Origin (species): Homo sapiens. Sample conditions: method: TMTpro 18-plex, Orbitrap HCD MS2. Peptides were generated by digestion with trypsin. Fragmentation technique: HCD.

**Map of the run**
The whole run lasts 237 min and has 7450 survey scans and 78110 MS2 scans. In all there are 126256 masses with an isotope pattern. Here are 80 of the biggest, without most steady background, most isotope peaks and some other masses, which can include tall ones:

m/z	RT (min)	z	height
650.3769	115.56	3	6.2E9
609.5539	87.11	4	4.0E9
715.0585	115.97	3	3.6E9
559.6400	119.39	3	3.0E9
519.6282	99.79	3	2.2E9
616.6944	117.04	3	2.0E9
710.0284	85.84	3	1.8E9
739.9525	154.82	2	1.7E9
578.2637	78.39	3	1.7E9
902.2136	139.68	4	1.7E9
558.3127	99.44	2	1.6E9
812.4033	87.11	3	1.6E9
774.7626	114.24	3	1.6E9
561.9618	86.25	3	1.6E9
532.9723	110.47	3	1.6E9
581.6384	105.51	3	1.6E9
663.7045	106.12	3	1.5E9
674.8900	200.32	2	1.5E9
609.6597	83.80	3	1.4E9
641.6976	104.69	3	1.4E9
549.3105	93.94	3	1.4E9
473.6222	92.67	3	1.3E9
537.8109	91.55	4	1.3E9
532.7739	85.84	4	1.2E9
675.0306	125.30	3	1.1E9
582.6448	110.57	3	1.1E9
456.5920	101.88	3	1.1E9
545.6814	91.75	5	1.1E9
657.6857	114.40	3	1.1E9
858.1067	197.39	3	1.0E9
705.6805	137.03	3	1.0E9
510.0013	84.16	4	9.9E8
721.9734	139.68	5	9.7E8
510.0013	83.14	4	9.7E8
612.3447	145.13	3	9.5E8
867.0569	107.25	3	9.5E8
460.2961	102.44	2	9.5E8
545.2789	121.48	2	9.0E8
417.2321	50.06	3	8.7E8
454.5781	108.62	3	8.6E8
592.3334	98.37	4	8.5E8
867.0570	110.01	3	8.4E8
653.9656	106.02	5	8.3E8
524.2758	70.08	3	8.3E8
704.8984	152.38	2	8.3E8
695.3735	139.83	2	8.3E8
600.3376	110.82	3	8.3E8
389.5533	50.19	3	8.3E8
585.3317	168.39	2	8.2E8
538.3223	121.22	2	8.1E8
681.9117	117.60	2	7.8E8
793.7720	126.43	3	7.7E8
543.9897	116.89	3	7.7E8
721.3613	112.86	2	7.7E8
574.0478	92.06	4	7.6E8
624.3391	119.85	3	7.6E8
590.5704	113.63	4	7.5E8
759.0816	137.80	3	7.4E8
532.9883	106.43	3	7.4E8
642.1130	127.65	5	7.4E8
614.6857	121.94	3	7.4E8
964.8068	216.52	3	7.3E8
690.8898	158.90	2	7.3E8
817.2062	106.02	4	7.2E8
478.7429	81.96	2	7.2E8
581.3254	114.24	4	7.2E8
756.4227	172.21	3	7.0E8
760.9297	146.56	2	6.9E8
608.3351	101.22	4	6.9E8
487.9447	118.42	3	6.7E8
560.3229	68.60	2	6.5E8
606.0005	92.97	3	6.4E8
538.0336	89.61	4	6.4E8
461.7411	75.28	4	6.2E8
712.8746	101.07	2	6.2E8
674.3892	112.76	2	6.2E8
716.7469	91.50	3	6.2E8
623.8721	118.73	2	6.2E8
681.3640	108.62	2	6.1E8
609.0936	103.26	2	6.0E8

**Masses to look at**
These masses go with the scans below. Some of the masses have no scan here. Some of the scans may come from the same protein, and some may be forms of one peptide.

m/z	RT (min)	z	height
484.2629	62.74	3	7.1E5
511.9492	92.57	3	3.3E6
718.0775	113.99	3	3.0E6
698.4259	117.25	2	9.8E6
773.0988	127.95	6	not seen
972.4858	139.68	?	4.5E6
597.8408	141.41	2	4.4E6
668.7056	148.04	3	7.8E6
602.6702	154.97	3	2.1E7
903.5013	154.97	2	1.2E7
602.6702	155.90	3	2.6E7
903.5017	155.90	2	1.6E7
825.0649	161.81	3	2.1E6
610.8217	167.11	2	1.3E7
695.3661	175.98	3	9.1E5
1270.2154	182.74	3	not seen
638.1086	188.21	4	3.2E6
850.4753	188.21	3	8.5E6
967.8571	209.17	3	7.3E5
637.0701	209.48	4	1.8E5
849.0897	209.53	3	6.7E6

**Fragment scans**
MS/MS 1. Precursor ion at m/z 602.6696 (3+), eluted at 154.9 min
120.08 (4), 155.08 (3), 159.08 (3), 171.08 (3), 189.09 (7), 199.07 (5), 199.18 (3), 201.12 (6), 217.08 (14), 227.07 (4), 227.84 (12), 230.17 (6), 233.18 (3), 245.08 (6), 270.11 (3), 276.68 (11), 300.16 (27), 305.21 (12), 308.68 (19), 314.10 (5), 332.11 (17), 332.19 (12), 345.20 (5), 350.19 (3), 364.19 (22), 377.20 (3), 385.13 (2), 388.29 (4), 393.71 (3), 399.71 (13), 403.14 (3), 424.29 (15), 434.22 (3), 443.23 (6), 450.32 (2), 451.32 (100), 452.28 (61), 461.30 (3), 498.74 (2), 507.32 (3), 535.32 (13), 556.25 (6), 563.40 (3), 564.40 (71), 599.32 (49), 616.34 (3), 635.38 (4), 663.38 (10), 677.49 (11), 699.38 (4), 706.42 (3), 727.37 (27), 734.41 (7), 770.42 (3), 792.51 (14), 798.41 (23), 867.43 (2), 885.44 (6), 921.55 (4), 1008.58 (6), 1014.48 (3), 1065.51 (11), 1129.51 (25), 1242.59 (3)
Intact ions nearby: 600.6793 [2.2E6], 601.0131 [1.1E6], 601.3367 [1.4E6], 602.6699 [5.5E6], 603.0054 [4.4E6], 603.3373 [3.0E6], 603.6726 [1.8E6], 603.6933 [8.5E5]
First choice: [+304.2071]-FM[+15.9949]QASEDLLK[+304.2071]
Confidence: confident
Other contenders: none found
From: Isoform 3 of Nucleoside diphosphate kinase B (NME2, P22392-2) (or a close relative)
Ion assignments:
y1 451.32
y2 564.40
b1 452.28
b2 599.32
b3 727.37
b7 1129.51
b4 798.41
SED internal 332.11
a1 424.29
y4 792.51
SE internal 217.08
b2-CH4SO 535.32
cleaved tag 305.21
y3 677.49
b7-CH4SO 1065.51
b3-CH4SO 663.38
b4-CH4SO 734.41
SE-CO internal 189.09
y6 1008.58
ED internal 245.08
b5 885.44
SE-H2O internal 199.07
SED-H2O internal 314.10
a3 699.38
imm. F 120.08
ED-H2O internal 227.07
y5 921.55
AS internal 159.08
ASED internal 403.14
b6 1014.48
a4 770.42
b8 1242.59
b5-H2O 867.43

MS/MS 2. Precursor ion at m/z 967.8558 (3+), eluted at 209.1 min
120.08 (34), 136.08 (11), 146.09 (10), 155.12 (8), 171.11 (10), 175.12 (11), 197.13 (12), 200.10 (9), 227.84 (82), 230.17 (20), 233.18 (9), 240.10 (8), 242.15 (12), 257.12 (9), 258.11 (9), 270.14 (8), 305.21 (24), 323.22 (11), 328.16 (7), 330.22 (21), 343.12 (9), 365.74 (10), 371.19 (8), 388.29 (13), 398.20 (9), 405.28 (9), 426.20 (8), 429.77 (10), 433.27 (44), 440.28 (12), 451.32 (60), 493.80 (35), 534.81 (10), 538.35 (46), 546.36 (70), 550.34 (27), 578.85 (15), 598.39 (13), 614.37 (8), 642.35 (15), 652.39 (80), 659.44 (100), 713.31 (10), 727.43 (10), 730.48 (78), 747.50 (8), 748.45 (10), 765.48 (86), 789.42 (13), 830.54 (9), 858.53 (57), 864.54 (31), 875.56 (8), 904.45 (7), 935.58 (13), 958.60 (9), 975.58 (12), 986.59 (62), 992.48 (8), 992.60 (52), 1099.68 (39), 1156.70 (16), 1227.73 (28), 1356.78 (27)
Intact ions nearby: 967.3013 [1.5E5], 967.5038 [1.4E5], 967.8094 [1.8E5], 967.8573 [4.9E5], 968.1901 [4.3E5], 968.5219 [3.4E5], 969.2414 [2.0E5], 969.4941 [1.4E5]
First choice: [+304.2071]-QLLAQQLGAESADS[+79.9663]IGAVLNSK[+304.2071]
Confidence: possible
Other contenders: [+304.2071]-QLLAQQLGAES[+79.9663]ADSIGAVLNSK[+304.2071] (possible)
Localization is not certain.
From: N(6)-adenosine-methyltransferase non-catalytic subunit METTL14 (METTL14, Q9HCE5)
Ion assignments, taking the likeliest candidate:
b3 659.44
y4 765.48
y3 652.39
b4 730.48
b2 546.36
b6 986.59
y1 451.32
b5 858.53
y7 992.60
y2 538.35
b1 433.27
b7 1099.68
y5 864.54
b9 1227.73
b10 1356.78
cleaved tag 305.21
b8 1156.70
y6 935.58
QL internal 242.15
y7-NH3 975.58
LG internal 171.11
y4-NH3 748.45
a6 958.60
QQ internal 257.12
a5 830.54
a1 405.28
AQ internal 200.10
GAE internal 258.11
GAE-H2O internal 240.10
LGAE internal 371.19
AQQ internal 328.16

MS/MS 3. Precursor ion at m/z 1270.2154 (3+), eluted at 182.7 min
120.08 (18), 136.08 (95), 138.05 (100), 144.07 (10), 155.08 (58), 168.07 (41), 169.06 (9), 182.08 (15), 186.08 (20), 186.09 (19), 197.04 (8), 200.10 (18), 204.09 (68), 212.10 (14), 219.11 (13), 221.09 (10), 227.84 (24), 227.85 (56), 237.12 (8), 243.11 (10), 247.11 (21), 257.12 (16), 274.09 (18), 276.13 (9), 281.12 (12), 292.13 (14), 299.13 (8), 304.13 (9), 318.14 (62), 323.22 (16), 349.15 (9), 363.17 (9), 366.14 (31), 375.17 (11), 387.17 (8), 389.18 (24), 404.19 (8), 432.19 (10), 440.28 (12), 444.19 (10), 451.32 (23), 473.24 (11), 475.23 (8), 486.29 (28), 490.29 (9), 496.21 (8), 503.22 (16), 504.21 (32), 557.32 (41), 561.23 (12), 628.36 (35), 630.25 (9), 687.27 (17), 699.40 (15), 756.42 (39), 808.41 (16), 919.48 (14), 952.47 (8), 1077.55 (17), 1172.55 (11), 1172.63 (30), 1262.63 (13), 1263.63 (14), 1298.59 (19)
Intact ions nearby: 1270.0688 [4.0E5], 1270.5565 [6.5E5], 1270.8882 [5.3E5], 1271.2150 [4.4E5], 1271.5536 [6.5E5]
First choice: no confident match

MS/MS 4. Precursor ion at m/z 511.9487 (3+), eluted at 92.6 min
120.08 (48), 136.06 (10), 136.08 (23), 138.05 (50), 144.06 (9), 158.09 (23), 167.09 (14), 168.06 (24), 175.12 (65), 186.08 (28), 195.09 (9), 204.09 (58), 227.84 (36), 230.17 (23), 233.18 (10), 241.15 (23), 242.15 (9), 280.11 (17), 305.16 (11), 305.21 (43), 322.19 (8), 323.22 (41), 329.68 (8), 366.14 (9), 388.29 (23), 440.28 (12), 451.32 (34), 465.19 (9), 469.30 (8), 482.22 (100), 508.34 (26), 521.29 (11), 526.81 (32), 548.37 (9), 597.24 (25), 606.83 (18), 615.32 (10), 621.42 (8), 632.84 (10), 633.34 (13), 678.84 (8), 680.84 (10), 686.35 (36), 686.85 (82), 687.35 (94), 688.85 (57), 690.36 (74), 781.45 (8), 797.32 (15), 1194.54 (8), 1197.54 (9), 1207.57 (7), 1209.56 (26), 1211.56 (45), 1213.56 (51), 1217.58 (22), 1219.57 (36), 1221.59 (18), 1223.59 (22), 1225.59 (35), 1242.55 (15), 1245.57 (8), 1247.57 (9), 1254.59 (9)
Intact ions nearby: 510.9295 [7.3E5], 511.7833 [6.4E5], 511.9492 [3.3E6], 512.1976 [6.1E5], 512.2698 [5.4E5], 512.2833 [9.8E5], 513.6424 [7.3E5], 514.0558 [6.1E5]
First choice: [+304.2071]-K[+304.2071]AEDC[+57.0215]FR
Confidence: confident
Other contenders: none found
From: Xaa-Arg dipeptidase (PM20D2, Q8IYS1)
Ion assignments:
y3 482.22
y1 175.12
imm. F 120.08
cleaved tag 305.21
b4++ 526.81
y4 597.24
y1-NH3 158.09
b5++ 606.83
y6 797.32
y2-NH3 305.16
y3-NH3 465.19
y2 322.19
b3++ 469.30

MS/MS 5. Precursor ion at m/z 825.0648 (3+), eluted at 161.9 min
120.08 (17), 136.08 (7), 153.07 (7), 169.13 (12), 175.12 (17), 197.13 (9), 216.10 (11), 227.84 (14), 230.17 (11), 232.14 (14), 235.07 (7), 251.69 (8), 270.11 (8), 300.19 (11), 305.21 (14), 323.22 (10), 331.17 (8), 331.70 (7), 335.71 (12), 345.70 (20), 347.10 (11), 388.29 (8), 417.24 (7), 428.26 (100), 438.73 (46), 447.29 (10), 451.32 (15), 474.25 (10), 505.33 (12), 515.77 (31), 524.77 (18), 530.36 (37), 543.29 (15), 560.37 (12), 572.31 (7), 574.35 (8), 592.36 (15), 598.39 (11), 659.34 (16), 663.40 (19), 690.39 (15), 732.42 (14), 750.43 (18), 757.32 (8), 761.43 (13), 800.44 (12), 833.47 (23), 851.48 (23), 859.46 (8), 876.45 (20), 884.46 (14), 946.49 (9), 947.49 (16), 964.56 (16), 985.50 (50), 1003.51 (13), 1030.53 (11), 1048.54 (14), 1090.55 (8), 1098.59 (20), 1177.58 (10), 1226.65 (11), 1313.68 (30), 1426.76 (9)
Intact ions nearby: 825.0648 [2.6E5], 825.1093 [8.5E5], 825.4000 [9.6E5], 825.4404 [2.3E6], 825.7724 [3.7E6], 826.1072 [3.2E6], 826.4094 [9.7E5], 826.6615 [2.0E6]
First choice: [+304.2071]-SLSASTLSM[+15.9949]SSGSSLGSLAS[+79.9663]SR
Confidence: possible
Other contenders: [+304.2071]-SLSASTLSM[+15.9949]SSGSSLGSLASS[+79.9663]R (possible); [+304.2071]-SLSASTLSM[+15.9949]SSGSSLGS[+79.9663]LASSR (unlikely)
Localization is not certain.
From: Protein WWC2 (WWC2, Q6AWC2)
Ion assignments, taking the likeliest candidate:
b6-H2O 833.47
b6 851.48
b4 663.40
b5 750.43
y1 175.12
b7 964.56
y7-H3PO4 659.34
b3 592.36
b5-H2O 732.42
cleaved tag 305.21
y11-H3PO4 1003.51
b2 505.33
y13-H3PO4 1177.58
y10-H3PO4 946.49
y7 757.32
y9-H3PO4 859.46
b3-H2O 574.35
y12-H3PO4 1090.55
y3-H3PO4 331.17

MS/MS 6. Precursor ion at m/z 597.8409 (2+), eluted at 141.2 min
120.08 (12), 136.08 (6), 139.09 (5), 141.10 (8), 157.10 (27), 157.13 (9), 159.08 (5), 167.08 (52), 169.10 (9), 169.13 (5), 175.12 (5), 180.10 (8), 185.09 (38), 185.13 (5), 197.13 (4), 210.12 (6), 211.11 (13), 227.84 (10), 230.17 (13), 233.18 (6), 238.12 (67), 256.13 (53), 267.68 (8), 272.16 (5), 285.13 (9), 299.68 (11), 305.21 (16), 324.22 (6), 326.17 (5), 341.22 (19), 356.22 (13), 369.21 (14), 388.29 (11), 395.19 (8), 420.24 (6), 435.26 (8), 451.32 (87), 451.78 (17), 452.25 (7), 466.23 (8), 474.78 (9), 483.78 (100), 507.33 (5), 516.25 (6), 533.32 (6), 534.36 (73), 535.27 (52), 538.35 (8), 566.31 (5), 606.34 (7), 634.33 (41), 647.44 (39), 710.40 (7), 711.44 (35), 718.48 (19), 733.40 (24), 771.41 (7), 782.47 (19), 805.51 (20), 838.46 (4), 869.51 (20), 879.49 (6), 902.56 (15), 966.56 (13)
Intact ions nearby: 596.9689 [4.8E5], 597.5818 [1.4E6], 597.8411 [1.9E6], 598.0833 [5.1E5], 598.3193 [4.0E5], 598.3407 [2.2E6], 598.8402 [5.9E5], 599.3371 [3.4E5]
First choice: [+42.0106]-SVPSALM[+15.9949]K[+304.2071]
Confidence: confident
Other contenders: none found
From: Microfibrillar-associated protein 1 (MFAP1, P55081)
Ion assignments:
y6++ 483.78
y1 451.32
y2-CH4SO 534.36
PSA-H2O internal 238.12
PSA internal 256.13
y3-CH4SO 647.44
y3 711.44
y5-CH4SO 805.51
y5 869.51
y4 782.47
y4-CH4SO 718.48
y6-CH4SO++ 451.78
cleaved tag 305.21
y6-CH4SO 902.56
PSAL internal 369.21
b2-H2O 211.11
y6 966.56
y6-H2O++ 474.78
b4-H2O 395.19
y5++ 435.26
b5-H2O 466.23
y7++ 533.32
PSALM[+15.9949] internal 516.25
SAL internal 272.16
b3 326.17

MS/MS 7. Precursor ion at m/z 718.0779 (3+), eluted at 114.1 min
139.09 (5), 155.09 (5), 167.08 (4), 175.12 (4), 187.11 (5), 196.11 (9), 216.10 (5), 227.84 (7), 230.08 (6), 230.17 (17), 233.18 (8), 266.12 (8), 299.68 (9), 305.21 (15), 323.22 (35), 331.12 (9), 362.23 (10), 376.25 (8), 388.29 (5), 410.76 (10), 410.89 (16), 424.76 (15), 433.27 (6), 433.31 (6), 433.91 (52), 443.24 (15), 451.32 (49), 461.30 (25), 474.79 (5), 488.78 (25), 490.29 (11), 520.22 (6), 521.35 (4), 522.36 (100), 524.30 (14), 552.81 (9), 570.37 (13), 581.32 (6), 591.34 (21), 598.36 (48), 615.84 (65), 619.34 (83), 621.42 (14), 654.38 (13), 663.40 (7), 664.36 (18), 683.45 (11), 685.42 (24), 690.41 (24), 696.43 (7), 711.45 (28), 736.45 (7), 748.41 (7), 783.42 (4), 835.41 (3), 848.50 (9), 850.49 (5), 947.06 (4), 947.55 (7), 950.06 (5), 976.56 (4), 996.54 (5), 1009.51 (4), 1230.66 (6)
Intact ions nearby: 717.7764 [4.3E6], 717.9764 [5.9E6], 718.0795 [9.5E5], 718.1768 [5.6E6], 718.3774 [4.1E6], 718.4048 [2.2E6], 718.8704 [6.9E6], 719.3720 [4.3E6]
First choice: [+304.2071]-TVGQTVK[+304.2071]S[+79.9663]PDK[+304.2071]
Confidence: possible
Other contenders: [+304.2071]-TVGQT[+79.9663]VK[+304.2071]SPDK[+304.2071] (unlikely)
Localization is not certain.
From: KATNB1-like protein 1 (KATNBL1, Q9H079)
Ion assignments, taking the likeliest candidate:
y1 451.32
b4 690.41
parent-H3PO4+++ 685.42
cleaved tag 305.21
b8-H3PO4++ 696.43
y3 663.40
y1-H2O 433.31

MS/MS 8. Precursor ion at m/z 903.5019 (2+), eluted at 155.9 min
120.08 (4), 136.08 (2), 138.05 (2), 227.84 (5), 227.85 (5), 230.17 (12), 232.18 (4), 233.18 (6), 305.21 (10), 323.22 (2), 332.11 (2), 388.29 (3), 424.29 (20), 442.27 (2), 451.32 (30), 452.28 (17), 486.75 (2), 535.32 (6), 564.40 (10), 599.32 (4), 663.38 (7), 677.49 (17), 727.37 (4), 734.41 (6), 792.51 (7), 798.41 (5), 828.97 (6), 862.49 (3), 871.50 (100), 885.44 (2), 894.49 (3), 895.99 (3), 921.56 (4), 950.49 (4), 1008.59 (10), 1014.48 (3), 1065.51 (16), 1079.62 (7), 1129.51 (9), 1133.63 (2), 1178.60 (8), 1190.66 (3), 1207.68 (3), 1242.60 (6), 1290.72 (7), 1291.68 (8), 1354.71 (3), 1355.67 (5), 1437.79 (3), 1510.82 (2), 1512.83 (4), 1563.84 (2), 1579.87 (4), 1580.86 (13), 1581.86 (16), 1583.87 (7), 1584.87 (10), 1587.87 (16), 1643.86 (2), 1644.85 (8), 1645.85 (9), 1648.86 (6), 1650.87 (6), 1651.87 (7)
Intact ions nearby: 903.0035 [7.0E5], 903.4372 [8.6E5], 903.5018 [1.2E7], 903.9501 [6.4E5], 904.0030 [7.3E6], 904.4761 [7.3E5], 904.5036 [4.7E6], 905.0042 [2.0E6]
The same neutral mass as scan 1, at another charge. Recurring here: that scan's b7, b8, y1, y2, y3, y4, y5 and y6.
First choice: [+304.2071]-FM[+15.9949]QASEDLLK[+304.2071]
Confidence: confident
Other contenders: none found
From: Isoform 3 of Nucleoside diphosphate kinase B (NME2, P22392-2) (or a close relative)
Ion assignments:
parent-CH4SO++ 871.50
y1 451.32
a1 424.29
b1 452.28
y3 677.49
b7-CH4SO 1065.51
y6 1008.59
cleaved tag 305.21
y2 564.40
b7 1129.51
b9-CH4SO 1291.68
b8-CH4SO 1178.60
y7 1079.62
b3-CH4SO 663.38
y4 792.51
y9-CH4SO 1290.72
b4-CH4SO 734.41
b8 1242.60
b2-CH4SO 535.32
b4 798.41
b9 1355.67
y5 921.56
b3 727.37
b6-CH4SO 950.49
b2 599.32
imm. F 120.08
y8 1207.68
parent-H2O++ 894.49
y8-NH3 1190.66
y9 1354.71
b6 1014.48
SED internal 332.11
b5 885.44

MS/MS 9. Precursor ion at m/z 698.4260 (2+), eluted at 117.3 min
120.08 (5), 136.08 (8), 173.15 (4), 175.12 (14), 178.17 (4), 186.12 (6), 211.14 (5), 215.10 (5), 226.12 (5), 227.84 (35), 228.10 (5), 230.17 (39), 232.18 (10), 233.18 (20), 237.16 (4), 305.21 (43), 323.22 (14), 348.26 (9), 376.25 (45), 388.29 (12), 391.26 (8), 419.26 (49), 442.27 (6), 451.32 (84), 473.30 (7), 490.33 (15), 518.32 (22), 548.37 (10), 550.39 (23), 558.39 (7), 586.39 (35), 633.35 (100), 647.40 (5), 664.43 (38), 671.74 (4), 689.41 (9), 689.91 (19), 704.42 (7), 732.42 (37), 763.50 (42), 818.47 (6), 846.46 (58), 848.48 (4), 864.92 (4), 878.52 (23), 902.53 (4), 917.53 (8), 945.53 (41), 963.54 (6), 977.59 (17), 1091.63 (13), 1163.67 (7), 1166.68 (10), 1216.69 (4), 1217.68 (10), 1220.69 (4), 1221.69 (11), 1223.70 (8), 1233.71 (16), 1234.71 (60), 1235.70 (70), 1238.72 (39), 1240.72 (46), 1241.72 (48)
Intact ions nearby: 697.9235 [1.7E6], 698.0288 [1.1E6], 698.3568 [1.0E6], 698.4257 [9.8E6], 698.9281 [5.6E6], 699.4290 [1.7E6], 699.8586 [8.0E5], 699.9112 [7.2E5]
First choice: [+304.2071]-NVDVNVK[+304.2071]
Confidence: confident
Other contenders: none found
From: Acyl-CoA-binding domain-containing protein 6 (ACBD6, Q9BR61)
Ion assignments:
b3 633.35
y1 451.32
b5 846.46
b1 419.26
cleaved tag 305.21
y4 763.50
b6 945.53
y3 664.43
b4 732.42
y2 550.39
y5 878.52
b2 518.32
parent-NH3++ 689.91
y6 977.59
a2 490.33
parent-H2O++ 689.41
a6 917.53
a1 391.26
a4 704.42
a5 818.47
y3-NH3 647.40
VD internal 215.10

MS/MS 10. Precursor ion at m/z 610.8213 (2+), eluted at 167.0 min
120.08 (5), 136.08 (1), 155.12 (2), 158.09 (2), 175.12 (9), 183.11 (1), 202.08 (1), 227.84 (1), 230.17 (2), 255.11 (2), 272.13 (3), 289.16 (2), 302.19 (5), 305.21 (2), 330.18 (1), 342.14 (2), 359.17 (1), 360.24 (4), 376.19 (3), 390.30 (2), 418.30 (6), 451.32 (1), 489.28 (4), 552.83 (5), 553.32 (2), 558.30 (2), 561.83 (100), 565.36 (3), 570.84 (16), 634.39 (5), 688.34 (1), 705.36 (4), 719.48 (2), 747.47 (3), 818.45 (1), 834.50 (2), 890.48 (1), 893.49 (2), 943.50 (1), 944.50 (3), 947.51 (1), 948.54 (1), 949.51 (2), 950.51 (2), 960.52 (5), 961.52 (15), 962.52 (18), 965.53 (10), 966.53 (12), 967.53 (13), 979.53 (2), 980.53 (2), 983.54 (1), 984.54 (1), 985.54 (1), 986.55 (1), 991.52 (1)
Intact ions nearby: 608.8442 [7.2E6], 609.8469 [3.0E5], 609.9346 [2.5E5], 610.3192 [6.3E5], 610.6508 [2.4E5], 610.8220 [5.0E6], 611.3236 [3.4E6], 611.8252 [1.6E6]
First choice: [+304.2071]-LFS[+79.9663]ISNR
Confidence: confident
Other contenders: none found
From: G-protein coupled receptor 161 (GPR161, Q8N6U8)
Ion assignments:
parent-H3PO4++ 561.83
y1 175.12
b1 418.30
imm. F 120.08
b3-H3PO4 634.39
y4 489.28
y6-H3PO4 705.36
b4-H3PO4 747.47
y2-NH3 272.13
y3 376.19
b2 565.36
y1-NH3 158.09
a1 390.30
cleaved tag 305.21
b5-H3PO4 834.50
y5-H3PO4 558.30
y2 289.16
y3-NH3 359.17
b6-H3PO4 948.54
SN internal 202.08

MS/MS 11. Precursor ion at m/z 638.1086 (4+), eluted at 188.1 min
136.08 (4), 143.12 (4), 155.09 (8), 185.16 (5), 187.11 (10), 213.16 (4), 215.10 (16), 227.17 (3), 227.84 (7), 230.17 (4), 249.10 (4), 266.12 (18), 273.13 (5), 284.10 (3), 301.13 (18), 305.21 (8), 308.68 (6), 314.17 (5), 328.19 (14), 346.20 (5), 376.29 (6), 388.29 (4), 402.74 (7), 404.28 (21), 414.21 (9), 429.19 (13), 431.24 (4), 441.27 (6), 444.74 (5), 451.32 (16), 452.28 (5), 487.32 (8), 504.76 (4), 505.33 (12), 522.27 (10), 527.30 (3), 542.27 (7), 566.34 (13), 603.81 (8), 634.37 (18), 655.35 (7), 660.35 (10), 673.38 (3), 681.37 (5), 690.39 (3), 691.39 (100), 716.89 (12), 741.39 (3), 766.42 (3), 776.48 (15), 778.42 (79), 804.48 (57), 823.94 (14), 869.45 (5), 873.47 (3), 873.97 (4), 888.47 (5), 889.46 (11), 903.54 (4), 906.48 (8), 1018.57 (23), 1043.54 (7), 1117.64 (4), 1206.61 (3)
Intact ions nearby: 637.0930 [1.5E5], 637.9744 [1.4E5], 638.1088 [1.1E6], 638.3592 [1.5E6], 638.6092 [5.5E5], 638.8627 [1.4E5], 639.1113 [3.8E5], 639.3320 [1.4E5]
First choice: [+304.2071]-VTEGLVDVILYHQPDDK[+304.2071]
Confidence: confident
Other contenders: none found
From: Heterogeneous nuclear ribonucleoprotein R (HNRNPR, O43390)
Ion assignments:
b4 691.39
y4 778.42
b5 804.48
b7 1018.57
b1 404.28
YH internal 301.13
HQ internal 266.12
b3 634.37
VD internal 215.10
y1 451.32
a5 776.48
LVD internal 328.19
y11++ 823.94
y2 566.34
YHQ internal 429.19
b2 505.33
y9++ 716.89
y5-NH3 889.46
VD-CO internal 187.11
y8++ 660.35
y6++ 522.27
LYH internal 414.21
y5 906.48
b2-H2O 487.32
cleaved tag 305.21
y7++ 603.81
LYHQ internal 542.27
y6 1043.54
DVIL internal 441.27
a1 376.29
y3 681.37
YH-CO internal 273.13
LV-CO internal 185.16
y5-H2O++ 444.74
VDV internal 314.17
y5-H2O 888.47
LV internal 213.16
b6 903.54
y12++ iso1 873.97
imm. Y 136.08
b8 1117.64
y10++ 766.42
y12++ 873.47
IL internal 227.17
b4-H2O 673.38
ILYH internal 527.30
y7 1206.61

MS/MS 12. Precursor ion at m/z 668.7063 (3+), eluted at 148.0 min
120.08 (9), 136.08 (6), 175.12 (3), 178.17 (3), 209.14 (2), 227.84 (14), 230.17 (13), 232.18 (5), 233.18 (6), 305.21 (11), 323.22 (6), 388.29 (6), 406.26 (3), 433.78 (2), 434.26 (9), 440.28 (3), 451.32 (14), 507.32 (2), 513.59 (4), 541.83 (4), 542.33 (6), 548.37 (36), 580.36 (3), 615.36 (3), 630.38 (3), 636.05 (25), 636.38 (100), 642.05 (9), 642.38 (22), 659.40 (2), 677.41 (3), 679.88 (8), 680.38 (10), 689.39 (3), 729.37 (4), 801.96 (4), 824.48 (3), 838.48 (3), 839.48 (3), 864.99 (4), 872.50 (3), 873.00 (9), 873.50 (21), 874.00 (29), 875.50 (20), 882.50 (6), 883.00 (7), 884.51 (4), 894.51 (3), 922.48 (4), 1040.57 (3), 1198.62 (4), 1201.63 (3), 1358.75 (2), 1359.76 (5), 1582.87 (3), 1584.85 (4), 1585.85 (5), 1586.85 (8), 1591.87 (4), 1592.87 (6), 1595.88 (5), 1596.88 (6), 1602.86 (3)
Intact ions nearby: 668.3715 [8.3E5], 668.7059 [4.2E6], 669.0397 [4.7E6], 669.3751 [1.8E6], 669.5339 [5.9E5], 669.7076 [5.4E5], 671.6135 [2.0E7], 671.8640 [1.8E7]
First choice: [+304.2071]-EK[+304.2071]FS[+79.9663]FEPK[+304.2071]
Confidence: confident
Other contenders: none found
From: Ribosomal protein S6 kinase beta-1 (RPS6KB1, P23443)
Ion assignments:
y2 548.37
parent-H3PO4+++ 636.05
y1 451.32
cleaved tag 305.21
b6-H3PO4++ iso1 680.38
imm. F 120.08
b1 434.26
b6-H3PO4++ 679.88
b4-H3PO4++ iso1 542.33
b4-H3PO4++ 541.83
y4 824.48
y3 677.41
a1 406.26
y6-H3PO4 1040.57
b5-H3PO4++ 615.36
y3-H2O 659.40
b2++ 433.78
b6-H3PO4 1358.75
b3++ 507.32

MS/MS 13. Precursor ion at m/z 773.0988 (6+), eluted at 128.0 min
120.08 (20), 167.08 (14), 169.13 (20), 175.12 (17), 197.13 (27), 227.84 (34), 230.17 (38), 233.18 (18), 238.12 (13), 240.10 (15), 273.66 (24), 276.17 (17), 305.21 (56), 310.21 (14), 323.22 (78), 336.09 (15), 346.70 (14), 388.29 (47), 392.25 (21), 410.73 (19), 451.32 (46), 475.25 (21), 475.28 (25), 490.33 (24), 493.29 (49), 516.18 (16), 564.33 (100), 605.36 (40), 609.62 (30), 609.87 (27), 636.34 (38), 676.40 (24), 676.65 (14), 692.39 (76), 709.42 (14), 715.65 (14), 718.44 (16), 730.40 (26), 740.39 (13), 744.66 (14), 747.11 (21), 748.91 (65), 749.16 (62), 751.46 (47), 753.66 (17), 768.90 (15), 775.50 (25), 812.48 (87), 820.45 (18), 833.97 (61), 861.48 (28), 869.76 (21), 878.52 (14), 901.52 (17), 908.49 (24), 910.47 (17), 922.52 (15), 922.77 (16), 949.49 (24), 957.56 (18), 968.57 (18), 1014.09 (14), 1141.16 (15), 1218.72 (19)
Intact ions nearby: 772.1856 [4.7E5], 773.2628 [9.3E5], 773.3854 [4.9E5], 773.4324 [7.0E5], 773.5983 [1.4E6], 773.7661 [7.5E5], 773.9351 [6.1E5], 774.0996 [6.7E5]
First choice: no reliable match

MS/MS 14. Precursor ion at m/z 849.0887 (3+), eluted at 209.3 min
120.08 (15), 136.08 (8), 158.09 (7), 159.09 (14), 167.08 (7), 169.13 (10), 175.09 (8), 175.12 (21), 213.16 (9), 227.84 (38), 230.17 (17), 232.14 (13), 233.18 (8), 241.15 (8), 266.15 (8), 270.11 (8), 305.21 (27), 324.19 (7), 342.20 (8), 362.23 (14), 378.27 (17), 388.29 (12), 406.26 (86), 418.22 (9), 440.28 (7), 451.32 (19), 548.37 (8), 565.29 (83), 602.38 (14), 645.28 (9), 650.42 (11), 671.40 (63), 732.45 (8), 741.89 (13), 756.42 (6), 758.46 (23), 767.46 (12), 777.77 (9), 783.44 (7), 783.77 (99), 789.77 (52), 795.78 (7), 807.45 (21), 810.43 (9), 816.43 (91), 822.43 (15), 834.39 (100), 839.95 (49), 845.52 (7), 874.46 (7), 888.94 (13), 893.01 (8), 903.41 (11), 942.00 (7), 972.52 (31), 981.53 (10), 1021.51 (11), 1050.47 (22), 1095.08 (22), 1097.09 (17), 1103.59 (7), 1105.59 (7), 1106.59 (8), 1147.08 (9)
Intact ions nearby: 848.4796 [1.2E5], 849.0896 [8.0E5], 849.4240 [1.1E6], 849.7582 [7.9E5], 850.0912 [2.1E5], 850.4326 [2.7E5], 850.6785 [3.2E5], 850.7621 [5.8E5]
First choice: [+304.2071]-TPVS[+79.9663]PVK[+304.2071]FS[+79.9663]PGDFWGR
Confidence: confident
Other contenders: none found
From: Ribosomal protein S6 kinase beta-1 (RPS6KB1, P23443)
Ion assignments:
y7 834.39
parent-H3PO4+++ 816.43
b1 406.26
y4 565.29
b4-H3PO4 671.40
y12-H3PO4++ 839.95
cleaved tag 305.21
y9-H3PO4 1050.47
y1 175.12
b9-H3PO4++ 807.45
a1 378.27
imm. F 120.08
b3 602.38
imm. W 159.09
y12++ 888.94
y2 232.14
y10-H3PO4++ 741.89
b7-H3PO4++ 650.42
y15-H3PO4++ 1021.51
y8-H3PO4 903.41
y3 418.22
PGD internal 270.11
b12-H3PO4++ 942.00
y1-NH3 158.09

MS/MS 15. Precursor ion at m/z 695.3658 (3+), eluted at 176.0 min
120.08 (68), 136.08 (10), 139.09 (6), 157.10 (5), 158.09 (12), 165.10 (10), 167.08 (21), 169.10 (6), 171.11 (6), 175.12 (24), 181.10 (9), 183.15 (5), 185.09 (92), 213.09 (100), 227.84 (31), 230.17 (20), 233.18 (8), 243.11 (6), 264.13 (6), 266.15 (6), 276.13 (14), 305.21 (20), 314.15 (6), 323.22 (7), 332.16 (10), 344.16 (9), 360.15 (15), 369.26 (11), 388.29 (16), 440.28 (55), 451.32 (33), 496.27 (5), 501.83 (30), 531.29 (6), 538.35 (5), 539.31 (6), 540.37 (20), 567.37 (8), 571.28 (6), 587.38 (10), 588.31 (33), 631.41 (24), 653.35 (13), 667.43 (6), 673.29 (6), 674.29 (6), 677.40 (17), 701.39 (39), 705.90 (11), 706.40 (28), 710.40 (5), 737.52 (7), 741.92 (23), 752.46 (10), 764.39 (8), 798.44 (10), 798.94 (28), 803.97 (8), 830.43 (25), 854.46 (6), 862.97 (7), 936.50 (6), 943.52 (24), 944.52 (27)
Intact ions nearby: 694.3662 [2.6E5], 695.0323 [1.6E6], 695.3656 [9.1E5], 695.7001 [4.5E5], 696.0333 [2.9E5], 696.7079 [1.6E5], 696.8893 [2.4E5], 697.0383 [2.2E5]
First choice: [+304.2071]-K[+304.2071]AFGLTS[+79.9663]C[+57.0215]AVEGR
Confidence: possible
Other contenders: [+304.2071]-K[+304.2071]AFGLT[+79.9663]SC[+57.0215]AVEGR (unlikely)
Localization is not certain.
From: Olfactory receptor 6B3 (OR6B3, Q8NGW1)
Ion assignments, taking the likeliest candidate:
imm. F 120.08
y1 175.12
cleaved tag 305.21
y1-NH3 158.09
b1++ 369.26
y3++ 181.10
y3-NH3 344.16
b1 737.52
y5 531.29
y5++ 266.15
y12++ 674.29

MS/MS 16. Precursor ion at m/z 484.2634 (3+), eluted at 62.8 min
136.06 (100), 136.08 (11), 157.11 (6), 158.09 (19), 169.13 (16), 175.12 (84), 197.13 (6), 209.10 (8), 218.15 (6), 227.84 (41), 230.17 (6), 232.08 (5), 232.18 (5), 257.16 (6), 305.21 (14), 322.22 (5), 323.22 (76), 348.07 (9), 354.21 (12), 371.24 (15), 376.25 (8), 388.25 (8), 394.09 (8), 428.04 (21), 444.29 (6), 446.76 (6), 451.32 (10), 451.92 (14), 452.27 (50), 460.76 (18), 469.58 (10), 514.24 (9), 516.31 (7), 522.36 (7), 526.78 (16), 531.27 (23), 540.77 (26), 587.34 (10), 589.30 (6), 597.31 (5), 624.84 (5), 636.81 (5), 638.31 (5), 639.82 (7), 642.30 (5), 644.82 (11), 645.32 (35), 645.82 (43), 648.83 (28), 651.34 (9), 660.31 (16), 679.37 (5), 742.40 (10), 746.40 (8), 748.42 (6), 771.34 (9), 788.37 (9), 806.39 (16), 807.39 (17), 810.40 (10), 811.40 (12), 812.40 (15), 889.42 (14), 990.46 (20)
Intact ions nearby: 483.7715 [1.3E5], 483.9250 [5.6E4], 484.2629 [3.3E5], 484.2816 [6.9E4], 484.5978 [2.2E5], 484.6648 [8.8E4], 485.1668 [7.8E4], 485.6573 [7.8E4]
First choice: [+304.2071]-RTTQEC[+57.0215]PVR
Confidence: confident
Other contenders: none found
From: Protein WWC2 (WWC2, Q6AWC2)
Ion assignments:
y1 175.12
b6++ 540.77
y4 531.27
y8 990.46
y1-NH3 158.09
b5++ 460.76
y5 660.31
y3 371.24
cleaved tag 305.21
y7 889.42
y3-NH3 354.21
y4-NH3 514.24
y6-NH3 771.34
y6 788.37
y2-NH3 257.16
y1-H2O 157.11
b7++ 589.30
y5-H2O 642.30

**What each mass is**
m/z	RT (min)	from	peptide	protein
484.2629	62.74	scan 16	[+304.2071]-RTTQEC[+57.0215]PVR	WWC2
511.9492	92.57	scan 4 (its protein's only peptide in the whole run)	[+304.2071]-K[+304.2071]AEDC[+57.0215]FR	PM20D2 (rests on one peptide)
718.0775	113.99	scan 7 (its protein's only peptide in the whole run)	[+304.2071]-TVGQTVK[+304.2071]S[+79.9663]PDK[+304.2071] (site uncertain)	KATNBL1 (rests on one peptide)
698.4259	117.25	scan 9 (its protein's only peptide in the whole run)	[+304.2071]-NVDVNVK[+304.2071]	ACBD6 (rests on one peptide)
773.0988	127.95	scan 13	no label	-
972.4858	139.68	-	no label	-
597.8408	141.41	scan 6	[+42.0106]-SVPSALM[+15.9949]K[+304.2071]	MFAP1
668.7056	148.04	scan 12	[+304.2071]-EK[+304.2071]FS[+79.9663]FEPK[+304.2071]	RPS6KB1
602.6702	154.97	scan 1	[+304.2071]-FM[+15.9949]QASEDLLK[+304.2071]	NME2 (or a close relative)
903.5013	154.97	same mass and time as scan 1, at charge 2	[+304.2071]-FM[+15.9949]QASEDLLK[+304.2071]	NME2 (or a close relative)
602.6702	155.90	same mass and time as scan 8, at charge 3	[+304.2071]-FM[+15.9949]QASEDLLK[+304.2071]	NME2 (or a close relative)
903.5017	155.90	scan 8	[+304.2071]-FM[+15.9949]QASEDLLK[+304.2071]	NME2 (or a close relative)
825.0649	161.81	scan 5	[+304.2071]-SLSASTLSM[+15.9949]SSGSSLGSLAS[+79.9663]SR (site uncertain)	WWC2
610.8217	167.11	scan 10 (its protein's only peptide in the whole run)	[+304.2071]-LFS[+79.9663]ISNR	GPR161 (rests on one peptide)
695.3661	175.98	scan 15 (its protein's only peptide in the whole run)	[+304.2071]-K[+304.2071]AFGLTS[+79.9663]C[+57.0215]AVEGR (site uncertain)	OR6B3 (rests on one peptide)
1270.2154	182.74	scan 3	no label	-
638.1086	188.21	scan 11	[+304.2071]-VTEGLVDVILYHQPDDK[+304.2071]	HNRNPR
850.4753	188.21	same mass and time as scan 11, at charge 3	[+304.2071]-VTEGLVDVILYHQPDDK[+304.2071]	HNRNPR
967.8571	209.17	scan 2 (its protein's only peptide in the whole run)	[+304.2071]-QLLAQQLGAESADS[+79.9663]IGAVLNSK[+304.2071] (site uncertain)	METTL14 (rests on one peptide)
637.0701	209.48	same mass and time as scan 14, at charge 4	[+304.2071]-TPVS[+79.9663]PVK[+304.2071]FS[+79.9663]PGDFWGR	RPS6KB1
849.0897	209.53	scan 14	[+304.2071]-TPVS[+79.9663]PVK[+304.2071]FS[+79.9663]PGDFWGR	RPS6KB1

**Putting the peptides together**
- Scans 5 and 16: 2 peptides of Protein WWC2 (WWC2, Q6AWC2). These scans cover residues 429-450 and 1056-1064 of its 1192 residues.
- Scans 12 and 14: 2 peptides of Ribosomal protein S6 kinase beta-1 (RPS6KB1, P23443). These scans cover residues 424-431 and 444-459 of its 525 residues.